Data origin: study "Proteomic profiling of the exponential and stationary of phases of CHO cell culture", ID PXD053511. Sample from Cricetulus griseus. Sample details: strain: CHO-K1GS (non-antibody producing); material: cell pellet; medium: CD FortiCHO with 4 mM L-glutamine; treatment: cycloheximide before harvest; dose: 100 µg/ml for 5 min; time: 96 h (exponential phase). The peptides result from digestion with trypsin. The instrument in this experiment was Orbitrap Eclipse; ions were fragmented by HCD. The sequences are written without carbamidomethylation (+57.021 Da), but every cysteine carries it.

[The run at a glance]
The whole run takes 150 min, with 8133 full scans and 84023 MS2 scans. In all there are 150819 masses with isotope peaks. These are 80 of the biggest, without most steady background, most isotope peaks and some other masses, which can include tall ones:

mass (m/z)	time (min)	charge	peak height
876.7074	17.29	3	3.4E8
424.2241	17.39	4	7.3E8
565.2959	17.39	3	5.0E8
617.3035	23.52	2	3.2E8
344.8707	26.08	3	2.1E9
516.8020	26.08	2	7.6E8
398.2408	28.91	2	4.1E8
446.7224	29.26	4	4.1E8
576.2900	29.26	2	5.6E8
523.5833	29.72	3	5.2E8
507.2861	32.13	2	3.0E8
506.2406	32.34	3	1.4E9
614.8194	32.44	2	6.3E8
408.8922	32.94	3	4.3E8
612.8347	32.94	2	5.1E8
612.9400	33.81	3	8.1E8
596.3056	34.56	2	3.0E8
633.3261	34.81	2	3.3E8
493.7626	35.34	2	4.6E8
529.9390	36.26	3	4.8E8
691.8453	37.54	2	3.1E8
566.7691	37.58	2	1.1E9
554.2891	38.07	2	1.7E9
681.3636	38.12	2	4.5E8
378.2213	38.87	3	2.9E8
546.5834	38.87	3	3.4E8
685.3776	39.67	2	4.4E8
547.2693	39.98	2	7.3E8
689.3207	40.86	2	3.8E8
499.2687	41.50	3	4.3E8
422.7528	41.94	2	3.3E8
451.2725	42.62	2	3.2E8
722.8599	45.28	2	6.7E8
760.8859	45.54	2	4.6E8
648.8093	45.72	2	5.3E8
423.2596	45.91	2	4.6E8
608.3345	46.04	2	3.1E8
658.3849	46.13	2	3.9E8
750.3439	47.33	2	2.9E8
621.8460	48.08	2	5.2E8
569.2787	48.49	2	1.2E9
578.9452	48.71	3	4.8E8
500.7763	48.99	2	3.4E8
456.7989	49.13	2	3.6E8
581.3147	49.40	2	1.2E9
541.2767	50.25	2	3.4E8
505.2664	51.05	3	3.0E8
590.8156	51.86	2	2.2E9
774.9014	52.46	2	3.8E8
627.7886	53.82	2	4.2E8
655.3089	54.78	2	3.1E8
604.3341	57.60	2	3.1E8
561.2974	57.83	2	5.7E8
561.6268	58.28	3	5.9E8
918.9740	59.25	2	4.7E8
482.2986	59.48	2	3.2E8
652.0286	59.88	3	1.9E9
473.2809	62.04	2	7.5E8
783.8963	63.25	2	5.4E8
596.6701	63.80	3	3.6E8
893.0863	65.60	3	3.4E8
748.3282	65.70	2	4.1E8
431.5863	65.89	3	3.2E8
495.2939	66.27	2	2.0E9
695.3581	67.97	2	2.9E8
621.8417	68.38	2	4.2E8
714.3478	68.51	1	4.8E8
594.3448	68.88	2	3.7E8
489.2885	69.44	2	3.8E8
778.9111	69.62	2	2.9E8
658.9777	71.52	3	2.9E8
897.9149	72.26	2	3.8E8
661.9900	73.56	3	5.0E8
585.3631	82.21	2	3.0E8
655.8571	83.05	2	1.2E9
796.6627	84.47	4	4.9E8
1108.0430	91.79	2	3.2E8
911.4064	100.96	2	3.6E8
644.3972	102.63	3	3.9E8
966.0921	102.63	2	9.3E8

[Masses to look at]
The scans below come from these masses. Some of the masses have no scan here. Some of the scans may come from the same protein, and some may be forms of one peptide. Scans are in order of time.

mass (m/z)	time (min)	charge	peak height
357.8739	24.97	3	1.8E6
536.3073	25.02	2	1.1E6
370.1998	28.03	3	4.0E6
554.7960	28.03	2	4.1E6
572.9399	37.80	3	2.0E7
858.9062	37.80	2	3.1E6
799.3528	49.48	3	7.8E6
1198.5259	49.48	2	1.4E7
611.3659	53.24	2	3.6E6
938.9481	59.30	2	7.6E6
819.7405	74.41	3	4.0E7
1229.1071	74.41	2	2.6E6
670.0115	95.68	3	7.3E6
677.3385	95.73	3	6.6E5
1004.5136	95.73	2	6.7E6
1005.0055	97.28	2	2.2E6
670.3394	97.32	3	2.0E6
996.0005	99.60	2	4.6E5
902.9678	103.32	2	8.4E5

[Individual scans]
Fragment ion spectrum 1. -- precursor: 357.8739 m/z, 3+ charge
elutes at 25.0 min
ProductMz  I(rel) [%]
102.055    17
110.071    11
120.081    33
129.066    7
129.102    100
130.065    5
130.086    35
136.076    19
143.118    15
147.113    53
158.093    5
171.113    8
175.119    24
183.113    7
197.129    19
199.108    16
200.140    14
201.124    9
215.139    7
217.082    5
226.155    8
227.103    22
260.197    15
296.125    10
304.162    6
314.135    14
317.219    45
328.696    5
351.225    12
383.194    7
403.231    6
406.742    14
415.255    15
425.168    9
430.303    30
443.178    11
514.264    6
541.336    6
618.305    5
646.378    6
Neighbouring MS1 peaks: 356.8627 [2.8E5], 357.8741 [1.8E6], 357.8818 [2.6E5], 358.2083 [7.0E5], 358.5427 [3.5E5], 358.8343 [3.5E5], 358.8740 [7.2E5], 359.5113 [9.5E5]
Candidate: AKPESELGLK (secure, 99%)
From: Treacle protein isoform X2 (Tcof1, A0A9J7GTW8)
Peak annotations: {"147.113": "y1+", "260.197": "y2+", "317.219": "y3+", "430.303": "y4+", "646.378": "y6+", "200.140": "b2+", "129.102": "y1-H2O+", "130.086": "y1-NH3+", "541.336": "y5-H2O+", "183.113": "b2-NH3+", "296.125": "PES-H2O internal", "314.135": "PES internal", "443.178": "PESE internal", "102.055": "E immonium"}

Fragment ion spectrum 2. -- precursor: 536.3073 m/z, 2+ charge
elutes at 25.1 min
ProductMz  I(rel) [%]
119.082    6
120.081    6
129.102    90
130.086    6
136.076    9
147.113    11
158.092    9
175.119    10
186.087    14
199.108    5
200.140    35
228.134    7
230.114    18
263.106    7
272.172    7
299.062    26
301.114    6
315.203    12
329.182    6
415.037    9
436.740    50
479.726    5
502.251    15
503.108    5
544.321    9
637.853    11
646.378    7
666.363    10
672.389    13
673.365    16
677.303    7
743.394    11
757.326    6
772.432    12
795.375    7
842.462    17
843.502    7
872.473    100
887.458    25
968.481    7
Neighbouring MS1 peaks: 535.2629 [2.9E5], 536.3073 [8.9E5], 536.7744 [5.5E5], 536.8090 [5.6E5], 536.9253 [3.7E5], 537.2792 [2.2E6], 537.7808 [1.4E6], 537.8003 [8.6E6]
Same neutral mass as scan 1, in a different charge state and at about the same time. Recurring here: that scan's b2+, y1+ and y6+.
Candidate: AKPESELGLK (probable, 90%)
From: Treacle protein isoform X2 (Tcof1, A0A9J7GTW8)
Peak annotations: {"147.113": "y1+", "646.378": "y6+", "872.473": "y8+", "436.740": "y8++", "200.140": "b2+", "129.102": "y1-H2O+", "130.086": "y1-NH3+"}

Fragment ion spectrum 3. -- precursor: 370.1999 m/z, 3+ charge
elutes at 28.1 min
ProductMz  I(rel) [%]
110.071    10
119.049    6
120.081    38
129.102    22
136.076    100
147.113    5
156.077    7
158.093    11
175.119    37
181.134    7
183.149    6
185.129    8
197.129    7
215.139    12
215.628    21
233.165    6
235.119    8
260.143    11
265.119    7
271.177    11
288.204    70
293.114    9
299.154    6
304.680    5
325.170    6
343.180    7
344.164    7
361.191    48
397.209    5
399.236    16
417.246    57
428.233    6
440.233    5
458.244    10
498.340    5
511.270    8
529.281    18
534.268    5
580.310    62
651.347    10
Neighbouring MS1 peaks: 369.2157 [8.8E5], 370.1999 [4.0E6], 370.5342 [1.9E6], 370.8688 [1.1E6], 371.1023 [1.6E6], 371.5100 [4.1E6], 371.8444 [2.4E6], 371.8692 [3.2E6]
Candidate: KMTPAYEIR (secure, 99%)
From: ATP-dependent RNA helicase A (Dhx9, A0A9J7G2T1)
Peak annotations: {"175.119": "y1+", "288.204": "y2+", "417.246": "y3+", "580.310": "y4+", "651.347": "y5+", "260.143": "b2+", "361.191": "b3+", "458.244": "b4+", "529.281": "b5+", "158.093": "y1-NH3+", "271.177": "y2-NH3+", "399.236": "y3-H2O+", "343.180": "b3-H2O+", "344.164": "b3-NH3+", "440.233": "b4-H2O+", "511.270": "b5-H2O+", "265.119": "YE-CO internal", "293.114": "YE internal", "136.076": "Y immonium"}

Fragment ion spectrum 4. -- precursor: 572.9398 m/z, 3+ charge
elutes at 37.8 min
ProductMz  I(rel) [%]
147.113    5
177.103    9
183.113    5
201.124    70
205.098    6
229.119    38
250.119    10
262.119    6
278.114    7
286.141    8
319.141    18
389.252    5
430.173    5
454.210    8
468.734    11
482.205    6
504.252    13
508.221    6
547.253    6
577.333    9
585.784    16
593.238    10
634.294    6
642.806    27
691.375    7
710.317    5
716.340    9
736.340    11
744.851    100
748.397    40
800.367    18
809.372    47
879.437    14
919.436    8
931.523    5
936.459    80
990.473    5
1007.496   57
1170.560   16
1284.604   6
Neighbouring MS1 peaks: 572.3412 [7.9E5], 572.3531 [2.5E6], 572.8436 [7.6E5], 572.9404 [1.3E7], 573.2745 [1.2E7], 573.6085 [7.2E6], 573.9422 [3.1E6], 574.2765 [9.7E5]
Candidate: VEGFNYAGMGNSTNKK (secure, 99%)
From: ATP-dependent RNA helicase A (Dhx9, A0A9J7G2T1)
Peak annotations: {"147.113": "y1+", "389.252": "y3+", "577.333": "y5+", "691.375": "y6+", "748.397": "y7+", "879.437": "y8+", "936.459": "y9+", "468.734": "y9++", "1007.496": "y10+", "504.252": "y10++", "1170.560": "y11+", "585.784": "y11++", "1284.604": "y12+", "642.806": "y12++", "716.340": "y13++", "744.851": "y14++", "809.372": "y15++", "229.119": "b2+", "286.141": "b3+", "547.253": "b5+", "710.317": "b6+", "919.436": "y9-NH3+", "990.473": "y10-NH3+", "634.294": "y12-NH3++", "736.340": "y14-NH3++", "800.367": "y15-H2O++", "201.124": "a2+", "177.103": "GF-CO internal", "205.098": "GF internal", "250.119": "NY-CO internal", "262.119": "FN internal", "278.114": "NY internal", "319.141": "GFN internal", "482.205": "GFNY internal"}

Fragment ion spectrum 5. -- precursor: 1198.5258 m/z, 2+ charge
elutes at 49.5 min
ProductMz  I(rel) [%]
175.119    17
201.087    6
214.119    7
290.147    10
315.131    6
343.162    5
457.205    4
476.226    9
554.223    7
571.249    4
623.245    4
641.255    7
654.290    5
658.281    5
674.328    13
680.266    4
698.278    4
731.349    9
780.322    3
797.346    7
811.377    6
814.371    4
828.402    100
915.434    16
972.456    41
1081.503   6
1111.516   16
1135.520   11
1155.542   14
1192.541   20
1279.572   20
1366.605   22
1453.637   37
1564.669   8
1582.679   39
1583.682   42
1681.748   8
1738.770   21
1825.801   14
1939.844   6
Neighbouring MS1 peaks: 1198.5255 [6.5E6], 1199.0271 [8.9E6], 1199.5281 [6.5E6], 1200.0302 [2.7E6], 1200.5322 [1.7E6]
Candidate: AAAENNSGVESSSGYGSPGPTWDR (secure, 99%)
From: ATP-dependent RNA helicase A (Dhx9, A0A9J7G2T1)
Peak annotations: {"175.119": "y1+", "290.147": "y2+", "476.226": "y3+", "674.328": "y5+", "731.349": "y6+", "828.402": "y7+", "915.434": "y8+", "972.456": "y9+", "1135.520": "y10+", "1192.541": "y11+", "1279.572": "y12+", "1366.605": "y13+", "1453.637": "y14+", "1582.679": "y15+", "1681.748": "y16+", "1738.770": "y17+", "1825.801": "y18+", "1939.844": "y19+", "214.119": "b3+", "343.162": "b4+", "457.205": "b5+", "571.249": "b6+", "658.281": "b7+", "814.371": "b9+", "811.377": "y7-NH3+", "1564.669": "y15-H2O+", "554.223": "b6-NH3+", "641.255": "b7-NH3+", "698.278": "b8-NH3+", "797.346": "b9-NH3+", "201.087": "AE internal", "315.131": "AEN internal", "654.290": "PGPTWD internal", "1583.682": "y15+ isotope"}

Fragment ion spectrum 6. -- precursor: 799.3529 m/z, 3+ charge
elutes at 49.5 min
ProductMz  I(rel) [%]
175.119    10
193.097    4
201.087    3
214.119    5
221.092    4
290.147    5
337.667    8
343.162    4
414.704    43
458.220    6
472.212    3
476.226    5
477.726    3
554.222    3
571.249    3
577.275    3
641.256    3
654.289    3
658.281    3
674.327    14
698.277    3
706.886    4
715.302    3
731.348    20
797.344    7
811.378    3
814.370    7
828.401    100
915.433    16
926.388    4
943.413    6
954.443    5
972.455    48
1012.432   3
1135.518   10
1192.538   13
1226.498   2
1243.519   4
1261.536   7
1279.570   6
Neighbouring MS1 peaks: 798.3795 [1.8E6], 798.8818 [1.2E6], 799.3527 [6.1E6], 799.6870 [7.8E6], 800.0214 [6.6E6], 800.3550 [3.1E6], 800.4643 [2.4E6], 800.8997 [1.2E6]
Same neutral mass as scan 5, at another charge and at about the same time. Shared peaks include scan 5's y5+, y6+, y7+, y8+, y9+, y10+, y11+ and y12+.
Candidate: AAAENNSGVESSSGYGSPGPTWDR (secure, 99%)
From: ATP-dependent RNA helicase A (Dhx9, A0A9J7G2T1)
Peak annotations: {"175.119": "y1+", "290.147": "y2+", "476.226": "y3+", "577.275": "y4+", "674.327": "y5+", "337.667": "y5++", "731.348": "y6+", "828.401": "y7+", "414.704": "y7++", "915.433": "y8+", "458.220": "y8++", "972.455": "y9+", "1135.518": "y10+", "1192.538": "y11+", "1279.570": "y12+", "214.119": "b3+", "343.162": "b4+", "571.249": "b6+", "658.281": "b7+", "715.302": "b8+", "814.370": "b9+", "943.413": "b10+", "1261.536": "b14+", "811.378": "y7-NH3+", "954.443": "y9-H2O+", "477.726": "y9-H2O++", "554.222": "b6-NH3+", "641.256": "b7-NH3+", "698.277": "b8-NH3+", "797.344": "b9-NH3+", "926.388": "b10-NH3+", "1012.432": "b11-H2O+", "1243.519": "b14-H2O+", "193.097": "GY-CO internal", "201.087": "AE internal", "221.092": "GY internal", "654.289": "PGPTWD internal"}

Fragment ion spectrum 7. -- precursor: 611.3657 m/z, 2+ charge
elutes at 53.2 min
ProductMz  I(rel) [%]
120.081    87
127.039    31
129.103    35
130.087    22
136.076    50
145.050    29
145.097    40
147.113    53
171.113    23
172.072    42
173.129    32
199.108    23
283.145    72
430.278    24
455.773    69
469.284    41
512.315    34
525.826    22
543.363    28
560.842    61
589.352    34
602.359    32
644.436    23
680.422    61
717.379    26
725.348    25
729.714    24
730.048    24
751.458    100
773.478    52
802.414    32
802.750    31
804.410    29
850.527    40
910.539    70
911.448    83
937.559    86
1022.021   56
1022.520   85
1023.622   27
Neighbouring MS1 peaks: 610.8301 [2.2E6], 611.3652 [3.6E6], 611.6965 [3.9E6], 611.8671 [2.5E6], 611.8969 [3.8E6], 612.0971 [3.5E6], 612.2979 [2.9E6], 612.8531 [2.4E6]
Candidate: TPLHEIALSIK (secure, 99%)
From: ATP-dependent RNA helicase A (Dhx9, A0A9J7G2T1)
Peak annotations: {"147.113": "y1+", "644.436": "y6+", "773.478": "y7+", "910.539": "y8+", "455.773": "y8++", "1023.622": "y9+", "512.315": "y9++", "560.842": "y10++", "199.108": "b2+", "129.103": "y1-H2O+", "130.087": "y1-NH3+", "171.113": "a2+", "602.359": "prec-H2O++"}
Likely also present: GNISVAHLLAAR (2+, m/z 611.36): b2+ 172.072, y4+ 430.278, y5+ 543.363, y6+ 680.422, y7+ 751.458, y8+ 850.527, y9+ 937.559

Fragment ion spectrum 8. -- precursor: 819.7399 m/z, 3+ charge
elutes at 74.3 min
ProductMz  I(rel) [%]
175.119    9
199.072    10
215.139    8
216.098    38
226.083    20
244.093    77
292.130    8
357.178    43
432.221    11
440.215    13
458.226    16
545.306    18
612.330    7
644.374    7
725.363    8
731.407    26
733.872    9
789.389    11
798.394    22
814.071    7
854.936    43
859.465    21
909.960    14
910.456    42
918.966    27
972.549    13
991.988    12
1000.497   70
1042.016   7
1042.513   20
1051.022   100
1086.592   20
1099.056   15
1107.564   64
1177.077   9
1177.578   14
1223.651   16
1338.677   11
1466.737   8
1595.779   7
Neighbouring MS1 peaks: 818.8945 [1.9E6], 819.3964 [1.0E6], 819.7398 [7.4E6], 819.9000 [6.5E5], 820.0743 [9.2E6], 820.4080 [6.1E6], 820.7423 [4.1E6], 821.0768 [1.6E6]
Candidate: NELTYQLEQDHNLQSVLQER (secure, 99%)
From: ATP-dependent RNA helicase A (Dhx9, A0A9J7G2T1)
Peak annotations: {"175.119": "y1+", "432.221": "y3+", "545.306": "y4+", "644.374": "y5+", "731.407": "y6+", "859.465": "y7+", "972.549": "y8+", "1086.592": "y9+", "1223.651": "y10+", "612.330": "y10++", "1338.677": "y11+", "1466.737": "y12+", "733.872": "y12++", "1595.779": "y13+", "798.394": "y13++", "854.936": "y14++", "918.966": "y15++", "1000.497": "y16++", "1051.022": "y17++", "1107.564": "y18++", "244.093": "b2+", "357.178": "b3+", "458.226": "b4+", "725.363": "y12-NH3++", "789.389": "y13-H2O++", "909.960": "y15-H2O++", "910.456": "y15-NH3++", "991.988": "y16-NH3++", "1042.016": "y17-H2O++", "1042.513": "y17-NH3++", "1099.056": "y18-NH3++", "226.083": "b2-H2O+", "440.215": "b4-H2O+", "216.098": "a2+", "814.071": "prec-NH3+++", "215.139": "LT internal", "292.130": "YQ internal"}

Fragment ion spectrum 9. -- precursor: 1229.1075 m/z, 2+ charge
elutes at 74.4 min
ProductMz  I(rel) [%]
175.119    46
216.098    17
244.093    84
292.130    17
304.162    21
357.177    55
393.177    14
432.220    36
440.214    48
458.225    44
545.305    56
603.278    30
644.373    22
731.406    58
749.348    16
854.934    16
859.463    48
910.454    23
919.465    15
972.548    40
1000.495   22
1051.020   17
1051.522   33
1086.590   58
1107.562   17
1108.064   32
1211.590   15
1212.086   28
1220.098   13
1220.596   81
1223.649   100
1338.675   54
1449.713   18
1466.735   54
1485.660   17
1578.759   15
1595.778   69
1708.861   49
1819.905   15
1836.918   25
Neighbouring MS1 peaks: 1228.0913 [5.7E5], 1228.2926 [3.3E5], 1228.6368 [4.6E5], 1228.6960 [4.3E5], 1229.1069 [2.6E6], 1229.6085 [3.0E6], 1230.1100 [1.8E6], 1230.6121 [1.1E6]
The same neutral mass as scan 8, in a different charge state and at about the same time. Shared peaks include that scan's y10+, y11+, y12+, y13+, y14++, y16++, y17++ and y18++.
Candidate: NELTYQLEQDHNLQSVLQER (secure, 99%)
From: ATP-dependent RNA helicase A (Dhx9, A0A9J7G2T1)
Peak annotations: {"175.119": "y1+", "304.162": "y2+", "432.220": "y3+", "545.305": "y4+", "644.373": "y5+", "731.406": "y6+", "859.463": "y7+", "972.548": "y8+", "1086.590": "y9+", "1223.649": "y10+", "1338.675": "y11+", "1466.735": "y12+", "1595.778": "y13+", "1708.861": "y14+", "854.934": "y14++", "1836.918": "y15+", "1000.495": "y16++", "1051.020": "y17++", "1107.562": "y18++", "244.093": "b2+", "357.177": "b3+", "458.225": "b4+", "749.348": "b6+", "1485.660": "b12+", "1449.713": "y12-NH3+", "1578.759": "y13-NH3+", "1819.905": "y15-NH3+", "910.454": "y15-NH3++", "440.214": "b4-H2O+", "603.278": "b5-H2O+", "216.098": "a2+", "1220.098": "prec-H2O++", "1220.596": "prec-NH3++", "292.130": "YQ internal", "393.177": "TYQ internal", "1051.522": "y17++ isotope", "1108.064": "y18++ isotope"}

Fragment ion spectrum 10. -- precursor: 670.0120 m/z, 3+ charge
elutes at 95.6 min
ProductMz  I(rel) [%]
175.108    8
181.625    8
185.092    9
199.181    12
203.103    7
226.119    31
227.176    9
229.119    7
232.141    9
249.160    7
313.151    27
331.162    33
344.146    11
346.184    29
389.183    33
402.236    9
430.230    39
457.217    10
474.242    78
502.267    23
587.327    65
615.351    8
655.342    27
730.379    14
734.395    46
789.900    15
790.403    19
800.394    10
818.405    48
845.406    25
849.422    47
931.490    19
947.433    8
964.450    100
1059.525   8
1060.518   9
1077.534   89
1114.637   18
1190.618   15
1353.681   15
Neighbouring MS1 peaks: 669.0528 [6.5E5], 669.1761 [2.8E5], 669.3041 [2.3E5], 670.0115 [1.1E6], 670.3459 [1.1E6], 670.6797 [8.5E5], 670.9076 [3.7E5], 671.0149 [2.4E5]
Candidate: TTQVPQYILDDFIQNGR (secure, 99%)
From: ATP-dependent RNA helicase A (Dhx9, A0A9J7G2T1)
Peak annotations: {"232.141": "y2+", "346.184": "y3+", "474.242": "y4+", "587.327": "y5+", "734.395": "y6+", "849.422": "y7+", "964.450": "y8+", "1077.534": "y9+", "1190.618": "y10+", "1353.681": "y11+", "789.900": "y13++", "203.103": "b2+", "331.162": "b3+", "430.230": "b4+", "655.342": "b6+", "818.405": "b7+", "931.490": "b8+", "457.217": "y4-NH3+", "1059.525": "y9-H2O+", "185.092": "b2-H2O+", "313.151": "b3-H2O+", "800.394": "b7-H2O+", "175.108": "a2+", "402.236": "a4+", "199.181": "IL-CO internal", "226.119": "PQ internal", "227.176": "IL internal", "229.119": "LD internal", "344.146": "LDD internal", "389.183": "PQY internal", "502.267": "PQYI internal", "615.351": "PQYIL internal", "730.379": "PQYILD internal", "790.403": "y13++ isotope"}

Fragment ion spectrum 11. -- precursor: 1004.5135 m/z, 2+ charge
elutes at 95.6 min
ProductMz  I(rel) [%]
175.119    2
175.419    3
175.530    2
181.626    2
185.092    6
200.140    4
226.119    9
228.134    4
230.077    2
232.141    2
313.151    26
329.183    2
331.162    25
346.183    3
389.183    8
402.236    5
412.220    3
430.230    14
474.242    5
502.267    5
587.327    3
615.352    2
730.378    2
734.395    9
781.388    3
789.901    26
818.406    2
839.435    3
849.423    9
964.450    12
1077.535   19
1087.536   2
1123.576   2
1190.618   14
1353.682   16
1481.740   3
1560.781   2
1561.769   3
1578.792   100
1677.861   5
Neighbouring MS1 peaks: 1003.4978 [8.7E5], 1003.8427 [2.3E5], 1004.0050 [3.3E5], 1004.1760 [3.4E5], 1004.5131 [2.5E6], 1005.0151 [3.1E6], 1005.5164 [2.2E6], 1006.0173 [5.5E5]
The same neutral mass as scan 10, at another charge and at about the same time. Shared peaks include that scan's y5+, y6+, y7+, y8+, y9+, y10+, y11+ and y13++.
Candidate: TTQVPQYILDDFIQNGR (secure, 99%)
From: ATP-dependent RNA helicase A (Dhx9, A0A9J7G2T1)
Peak annotations: {"175.119": "y1+", "232.141": "y2+", "346.183": "y3+", "474.242": "y4+", "587.327": "y5+", "734.395": "y6+", "849.423": "y7+", "964.450": "y8+", "1077.535": "y9+", "1190.618": "y10+", "1353.682": "y11+", "1481.740": "y12+", "1578.792": "y13+", "789.901": "y13++", "1677.861": "y14+", "839.435": "y14++", "331.162": "b3+", "430.230": "b4+", "818.406": "b7+", "1560.781": "y13-H2O+", "1561.769": "y13-NH3+", "781.388": "y13-NH3++", "185.092": "b2-H2O+", "313.151": "b3-H2O+", "412.220": "b4-H2O+", "402.236": "a4+", "200.140": "QV-CO internal", "226.119": "PQ internal", "228.134": "QV internal", "329.183": "TQV internal", "389.183": "PQY internal", "502.267": "PQYI internal", "615.352": "PQYIL internal", "730.378": "PQYILD internal"}

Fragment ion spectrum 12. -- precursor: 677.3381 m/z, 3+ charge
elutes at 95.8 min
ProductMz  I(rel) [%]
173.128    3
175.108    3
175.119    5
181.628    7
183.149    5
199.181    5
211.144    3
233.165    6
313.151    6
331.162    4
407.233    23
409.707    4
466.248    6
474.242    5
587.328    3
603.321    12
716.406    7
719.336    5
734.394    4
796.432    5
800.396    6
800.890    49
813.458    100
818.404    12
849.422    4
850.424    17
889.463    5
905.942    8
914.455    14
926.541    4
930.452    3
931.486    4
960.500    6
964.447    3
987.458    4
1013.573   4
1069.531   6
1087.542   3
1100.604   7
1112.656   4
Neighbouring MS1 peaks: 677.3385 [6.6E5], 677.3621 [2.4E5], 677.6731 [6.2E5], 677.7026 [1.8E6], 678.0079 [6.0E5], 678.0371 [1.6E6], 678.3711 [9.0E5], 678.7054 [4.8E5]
Relative to scan 10, the neutral mass is about 21.98 Da heavier. Recurring here: scan 10's b3+, b7+, b8+, y4+, y5+, y6+ and y7+. Moved by the same mass, divided by the ion's charge: that scan's y13++ to 800.890.
Candidate: TTQVPQYILDDFIQNGR and a sodium ion in place of a proton (+21.982 Da), position not fixed by the fragments (probable, 90%)
From: ATP-dependent RNA helicase A (Dhx9, A0A9J7G2T1)
Peak annotations: {"175.119": "y1+", "474.242": "y4+", "587.328": "y5+", "734.394": "y6+", "849.422": "y7+", "800.890": "y13++", "850.424": "y14++", "914.455": "y15++", "331.162": "b3+", "818.404": "b7+", "931.486": "b8+", "905.942": "y15-NH3++", "313.151": "b3-H2O+", "800.396": "b7-H2O+", "175.108": "a2+"}

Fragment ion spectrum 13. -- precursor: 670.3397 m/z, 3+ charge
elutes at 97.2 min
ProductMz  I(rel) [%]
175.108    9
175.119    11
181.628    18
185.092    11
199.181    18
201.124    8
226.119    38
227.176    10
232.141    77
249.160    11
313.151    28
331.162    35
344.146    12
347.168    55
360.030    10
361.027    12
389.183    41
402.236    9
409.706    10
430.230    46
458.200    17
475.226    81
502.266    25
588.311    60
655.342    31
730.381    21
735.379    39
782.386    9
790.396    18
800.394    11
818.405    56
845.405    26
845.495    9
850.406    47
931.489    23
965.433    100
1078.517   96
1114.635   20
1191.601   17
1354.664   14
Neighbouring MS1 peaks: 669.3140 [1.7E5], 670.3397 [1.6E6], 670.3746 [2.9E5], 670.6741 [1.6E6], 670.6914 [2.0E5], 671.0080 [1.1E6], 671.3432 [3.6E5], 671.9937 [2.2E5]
Relative to scan 10, this peptide measures about 0.98 Da heavier. The peaks in common include scan 10's b3+, b4+, b6+, b7+, b8+ and y2+. Moved by the same mass: scan 10's y3+ to 347.168, y4+ to 475.226, y5+ to 588.311, y6+ to 735.379, y7+ to 850.406.
Candidate: TTQVPQYILDDFIQN[Deamidated]GR (secure, 99%)
From: ATP-dependent RNA helicase A (Dhx9, A0A9J7G2T1)
Peak annotations: {"175.119": "y1+", "232.141": "y2+", "347.168": "y3+", "475.226": "y4+", "588.311": "y5+", "735.379": "y6+", "850.406": "y7+", "965.433": "y8+", "1078.517": "y9+", "1191.601": "y10+", "1354.664": "y11+", "790.396": "y13++", "331.162": "b3+", "430.230": "b4+", "655.342": "b6+", "818.405": "b7+", "931.489": "b8+", "458.200": "y4-NH3+", "185.092": "b2-H2O+", "313.151": "b3-H2O+", "800.394": "b7-H2O+", "175.108": "a2+", "402.236": "a4+", "199.181": "IL-CO internal", "226.119": "PQ internal", "227.176": "IL internal", "344.146": "LDD internal", "389.183": "PQY internal", "502.266": "PQYI internal", "730.381": "PQYILD internal"}

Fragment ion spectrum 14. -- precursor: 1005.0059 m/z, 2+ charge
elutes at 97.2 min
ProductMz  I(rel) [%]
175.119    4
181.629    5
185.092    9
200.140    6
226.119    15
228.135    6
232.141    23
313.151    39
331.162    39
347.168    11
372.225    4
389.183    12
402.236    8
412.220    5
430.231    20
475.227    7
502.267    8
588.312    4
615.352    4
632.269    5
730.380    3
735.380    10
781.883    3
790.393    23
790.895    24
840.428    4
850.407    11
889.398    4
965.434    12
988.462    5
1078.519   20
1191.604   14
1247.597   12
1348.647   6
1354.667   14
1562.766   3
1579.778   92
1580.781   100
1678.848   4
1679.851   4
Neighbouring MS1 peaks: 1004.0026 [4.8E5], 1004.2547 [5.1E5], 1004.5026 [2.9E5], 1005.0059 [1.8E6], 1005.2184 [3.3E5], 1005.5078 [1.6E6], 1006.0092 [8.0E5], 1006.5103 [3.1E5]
The same neutral mass as scan 13, at another charge and at about the same time. Shared peaks include that scan's y5+, y6+, y7+, y8+, y9+, y10+, y11+ and y13++.
Candidate: TTQVPQYILDDFIQN[Deamidated]GR (secure, 99%)
From: ATP-dependent RNA helicase A (Dhx9, A0A9J7G2T1)
Peak annotations: {"175.119": "y1+", "232.141": "y2+", "347.168": "y3+", "475.227": "y4+", "588.312": "y5+", "735.380": "y6+", "850.407": "y7+", "965.434": "y8+", "1078.519": "y9+", "1191.604": "y10+", "1354.667": "y11+", "1579.778": "y13+", "790.393": "y13++", "1678.848": "y14+", "331.162": "b3+", "430.231": "b4+", "1562.766": "y13-NH3+", "781.883": "y13-NH3++", "185.092": "b2-H2O+", "313.151": "b3-H2O+", "412.220": "b4-H2O+", "402.236": "a4+", "200.140": "QV-CO internal", "226.119": "PQ internal", "228.135": "QV internal", "389.183": "PQY internal", "502.267": "PQYI internal", "615.352": "PQYIL internal", "730.380": "PQYILD internal", "790.895": "y13++ isotope", "1580.781": "y13+ isotope", "1679.851": "y14+ isotope"}

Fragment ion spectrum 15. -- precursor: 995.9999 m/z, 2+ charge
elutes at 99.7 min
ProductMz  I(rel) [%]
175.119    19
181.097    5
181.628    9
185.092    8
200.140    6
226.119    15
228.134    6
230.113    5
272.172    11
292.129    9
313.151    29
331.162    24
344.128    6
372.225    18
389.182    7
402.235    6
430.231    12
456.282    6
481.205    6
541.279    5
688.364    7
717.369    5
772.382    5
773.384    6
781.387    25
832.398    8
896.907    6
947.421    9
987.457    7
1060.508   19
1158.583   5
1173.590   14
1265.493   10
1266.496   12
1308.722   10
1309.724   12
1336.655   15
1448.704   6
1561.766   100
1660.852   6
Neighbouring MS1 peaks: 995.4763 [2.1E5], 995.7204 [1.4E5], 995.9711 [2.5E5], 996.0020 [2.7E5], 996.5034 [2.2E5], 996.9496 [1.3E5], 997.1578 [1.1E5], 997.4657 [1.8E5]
Candidate: TTQVPQYILDDFIQN[Ammonia-loss]GR (uncertain, 45%); or TTQVPQYILDDFIQ[Ammonia-loss]NGR (outside chance, 25%)
The site of the modification is ambiguous.
From: ATP-dependent RNA helicase A (Dhx9, A0A9J7G2T1), if the peptide is right
Peak annotations (best match): {"175.119": "y1+", "717.369": "y6+", "832.398": "y7+", "947.421": "y8+", "1060.508": "y9+", "1173.590": "y10+", "1336.655": "y11+", "1561.766": "y13+", "781.387": "y13++", "331.162": "b3+", "430.231": "b4+", "772.382": "y13-H2O++", "185.092": "b2-H2O+", "313.151": "b3-H2O+", "402.235": "a4+", "200.140": "QV-CO internal", "226.119": "PQ internal", "228.134": "QV internal", "230.113": "TQ internal", "292.129": "QY internal", "389.182": "PQY internal"}

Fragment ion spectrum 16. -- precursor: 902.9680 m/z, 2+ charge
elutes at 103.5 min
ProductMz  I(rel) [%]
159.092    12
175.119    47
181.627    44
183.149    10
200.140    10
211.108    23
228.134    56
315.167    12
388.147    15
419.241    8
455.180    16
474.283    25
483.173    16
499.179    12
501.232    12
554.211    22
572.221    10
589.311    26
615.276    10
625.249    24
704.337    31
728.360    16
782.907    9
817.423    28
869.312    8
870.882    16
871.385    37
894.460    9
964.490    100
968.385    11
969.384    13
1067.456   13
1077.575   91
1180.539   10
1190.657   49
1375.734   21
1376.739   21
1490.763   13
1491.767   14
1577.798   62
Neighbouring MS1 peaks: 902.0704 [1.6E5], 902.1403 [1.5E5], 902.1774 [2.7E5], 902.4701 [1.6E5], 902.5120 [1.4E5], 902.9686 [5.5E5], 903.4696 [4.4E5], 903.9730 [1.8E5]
Candidate: VQSDGQIIFIDDWIR (secure, 99%)
From: ATP-dependent RNA helicase A (Dhx9, A0A9J7G2T1)
Peak annotations: {"175.119": "y1+", "474.283": "y3+", "589.311": "y4+", "704.337": "y5+", "817.423": "y6+", "964.490": "y7+", "1077.575": "y8+", "1190.657": "y9+", "1375.734": "y11+", "1490.763": "y12+", "1577.798": "y13+", "228.134": "b2+", "315.167": "b3+", "615.276": "b6+", "728.360": "b7+", "211.108": "b2-NH3+", "200.140": "a2+", "894.460": "prec-NH3++", "388.147": "QSDG internal", "159.092": "W immonium", "1376.739": "y11+ isotope", "1491.767": "y12+ isotope"}

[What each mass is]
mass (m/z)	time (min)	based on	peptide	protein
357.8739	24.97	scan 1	AKPESELGLK	Tcof1
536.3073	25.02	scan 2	AKPESELGLK	Tcof1
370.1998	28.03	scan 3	KMTPAYEIR	Dhx9
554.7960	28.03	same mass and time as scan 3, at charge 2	KMTPAYEIR	Dhx9
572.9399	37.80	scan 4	VEGFNYAGMGNSTNKK	Dhx9
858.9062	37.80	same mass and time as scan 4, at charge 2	VEGFNYAGMGNSTNKK	Dhx9
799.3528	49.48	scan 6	AAAENNSGVESSSGYGSPGPTWDR	Dhx9
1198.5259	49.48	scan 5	AAAENNSGVESSSGYGSPGPTWDR	Dhx9
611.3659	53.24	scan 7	TPLHEIALSIK	Dhx9
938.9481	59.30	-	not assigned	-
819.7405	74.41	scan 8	NELTYQLEQDHNLQSVLQER	Dhx9
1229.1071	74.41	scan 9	NELTYQLEQDHNLQSVLQER	Dhx9
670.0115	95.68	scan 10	TTQVPQYILDDFIQNGR	Dhx9
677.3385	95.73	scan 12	TTQVPQYILDDFIQNGR + a sodium ion in place of a proton (+21.982 Da) (site open)	Dhx9
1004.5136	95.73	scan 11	TTQVPQYILDDFIQNGR	Dhx9
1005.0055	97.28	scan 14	TTQVPQYILDDFIQN[Deamidated]GR	Dhx9
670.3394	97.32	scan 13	TTQVPQYILDDFIQN[Deamidated]GR	Dhx9
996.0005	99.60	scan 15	TTQVPQYILDDFIQN[Ammonia-loss]GR (only a guess)	Dhx9, if the peptide is right
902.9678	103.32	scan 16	VQSDGQIIFIDDWIR	Dhx9

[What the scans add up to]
- Scans 3, 4, 5, 6, 7, 8, 9, 10, 11, 12, 13, 14 and 16: 7 peptides of ATP-dependent RNA helicase A (Dhx9, A0A9J7G2T1). These scans cover residues 16-24, 40-55, 122-145, 370-389, 422-438, 800-810 and 1079-1093 of its 1388 residues. Scan 15 may belong here too.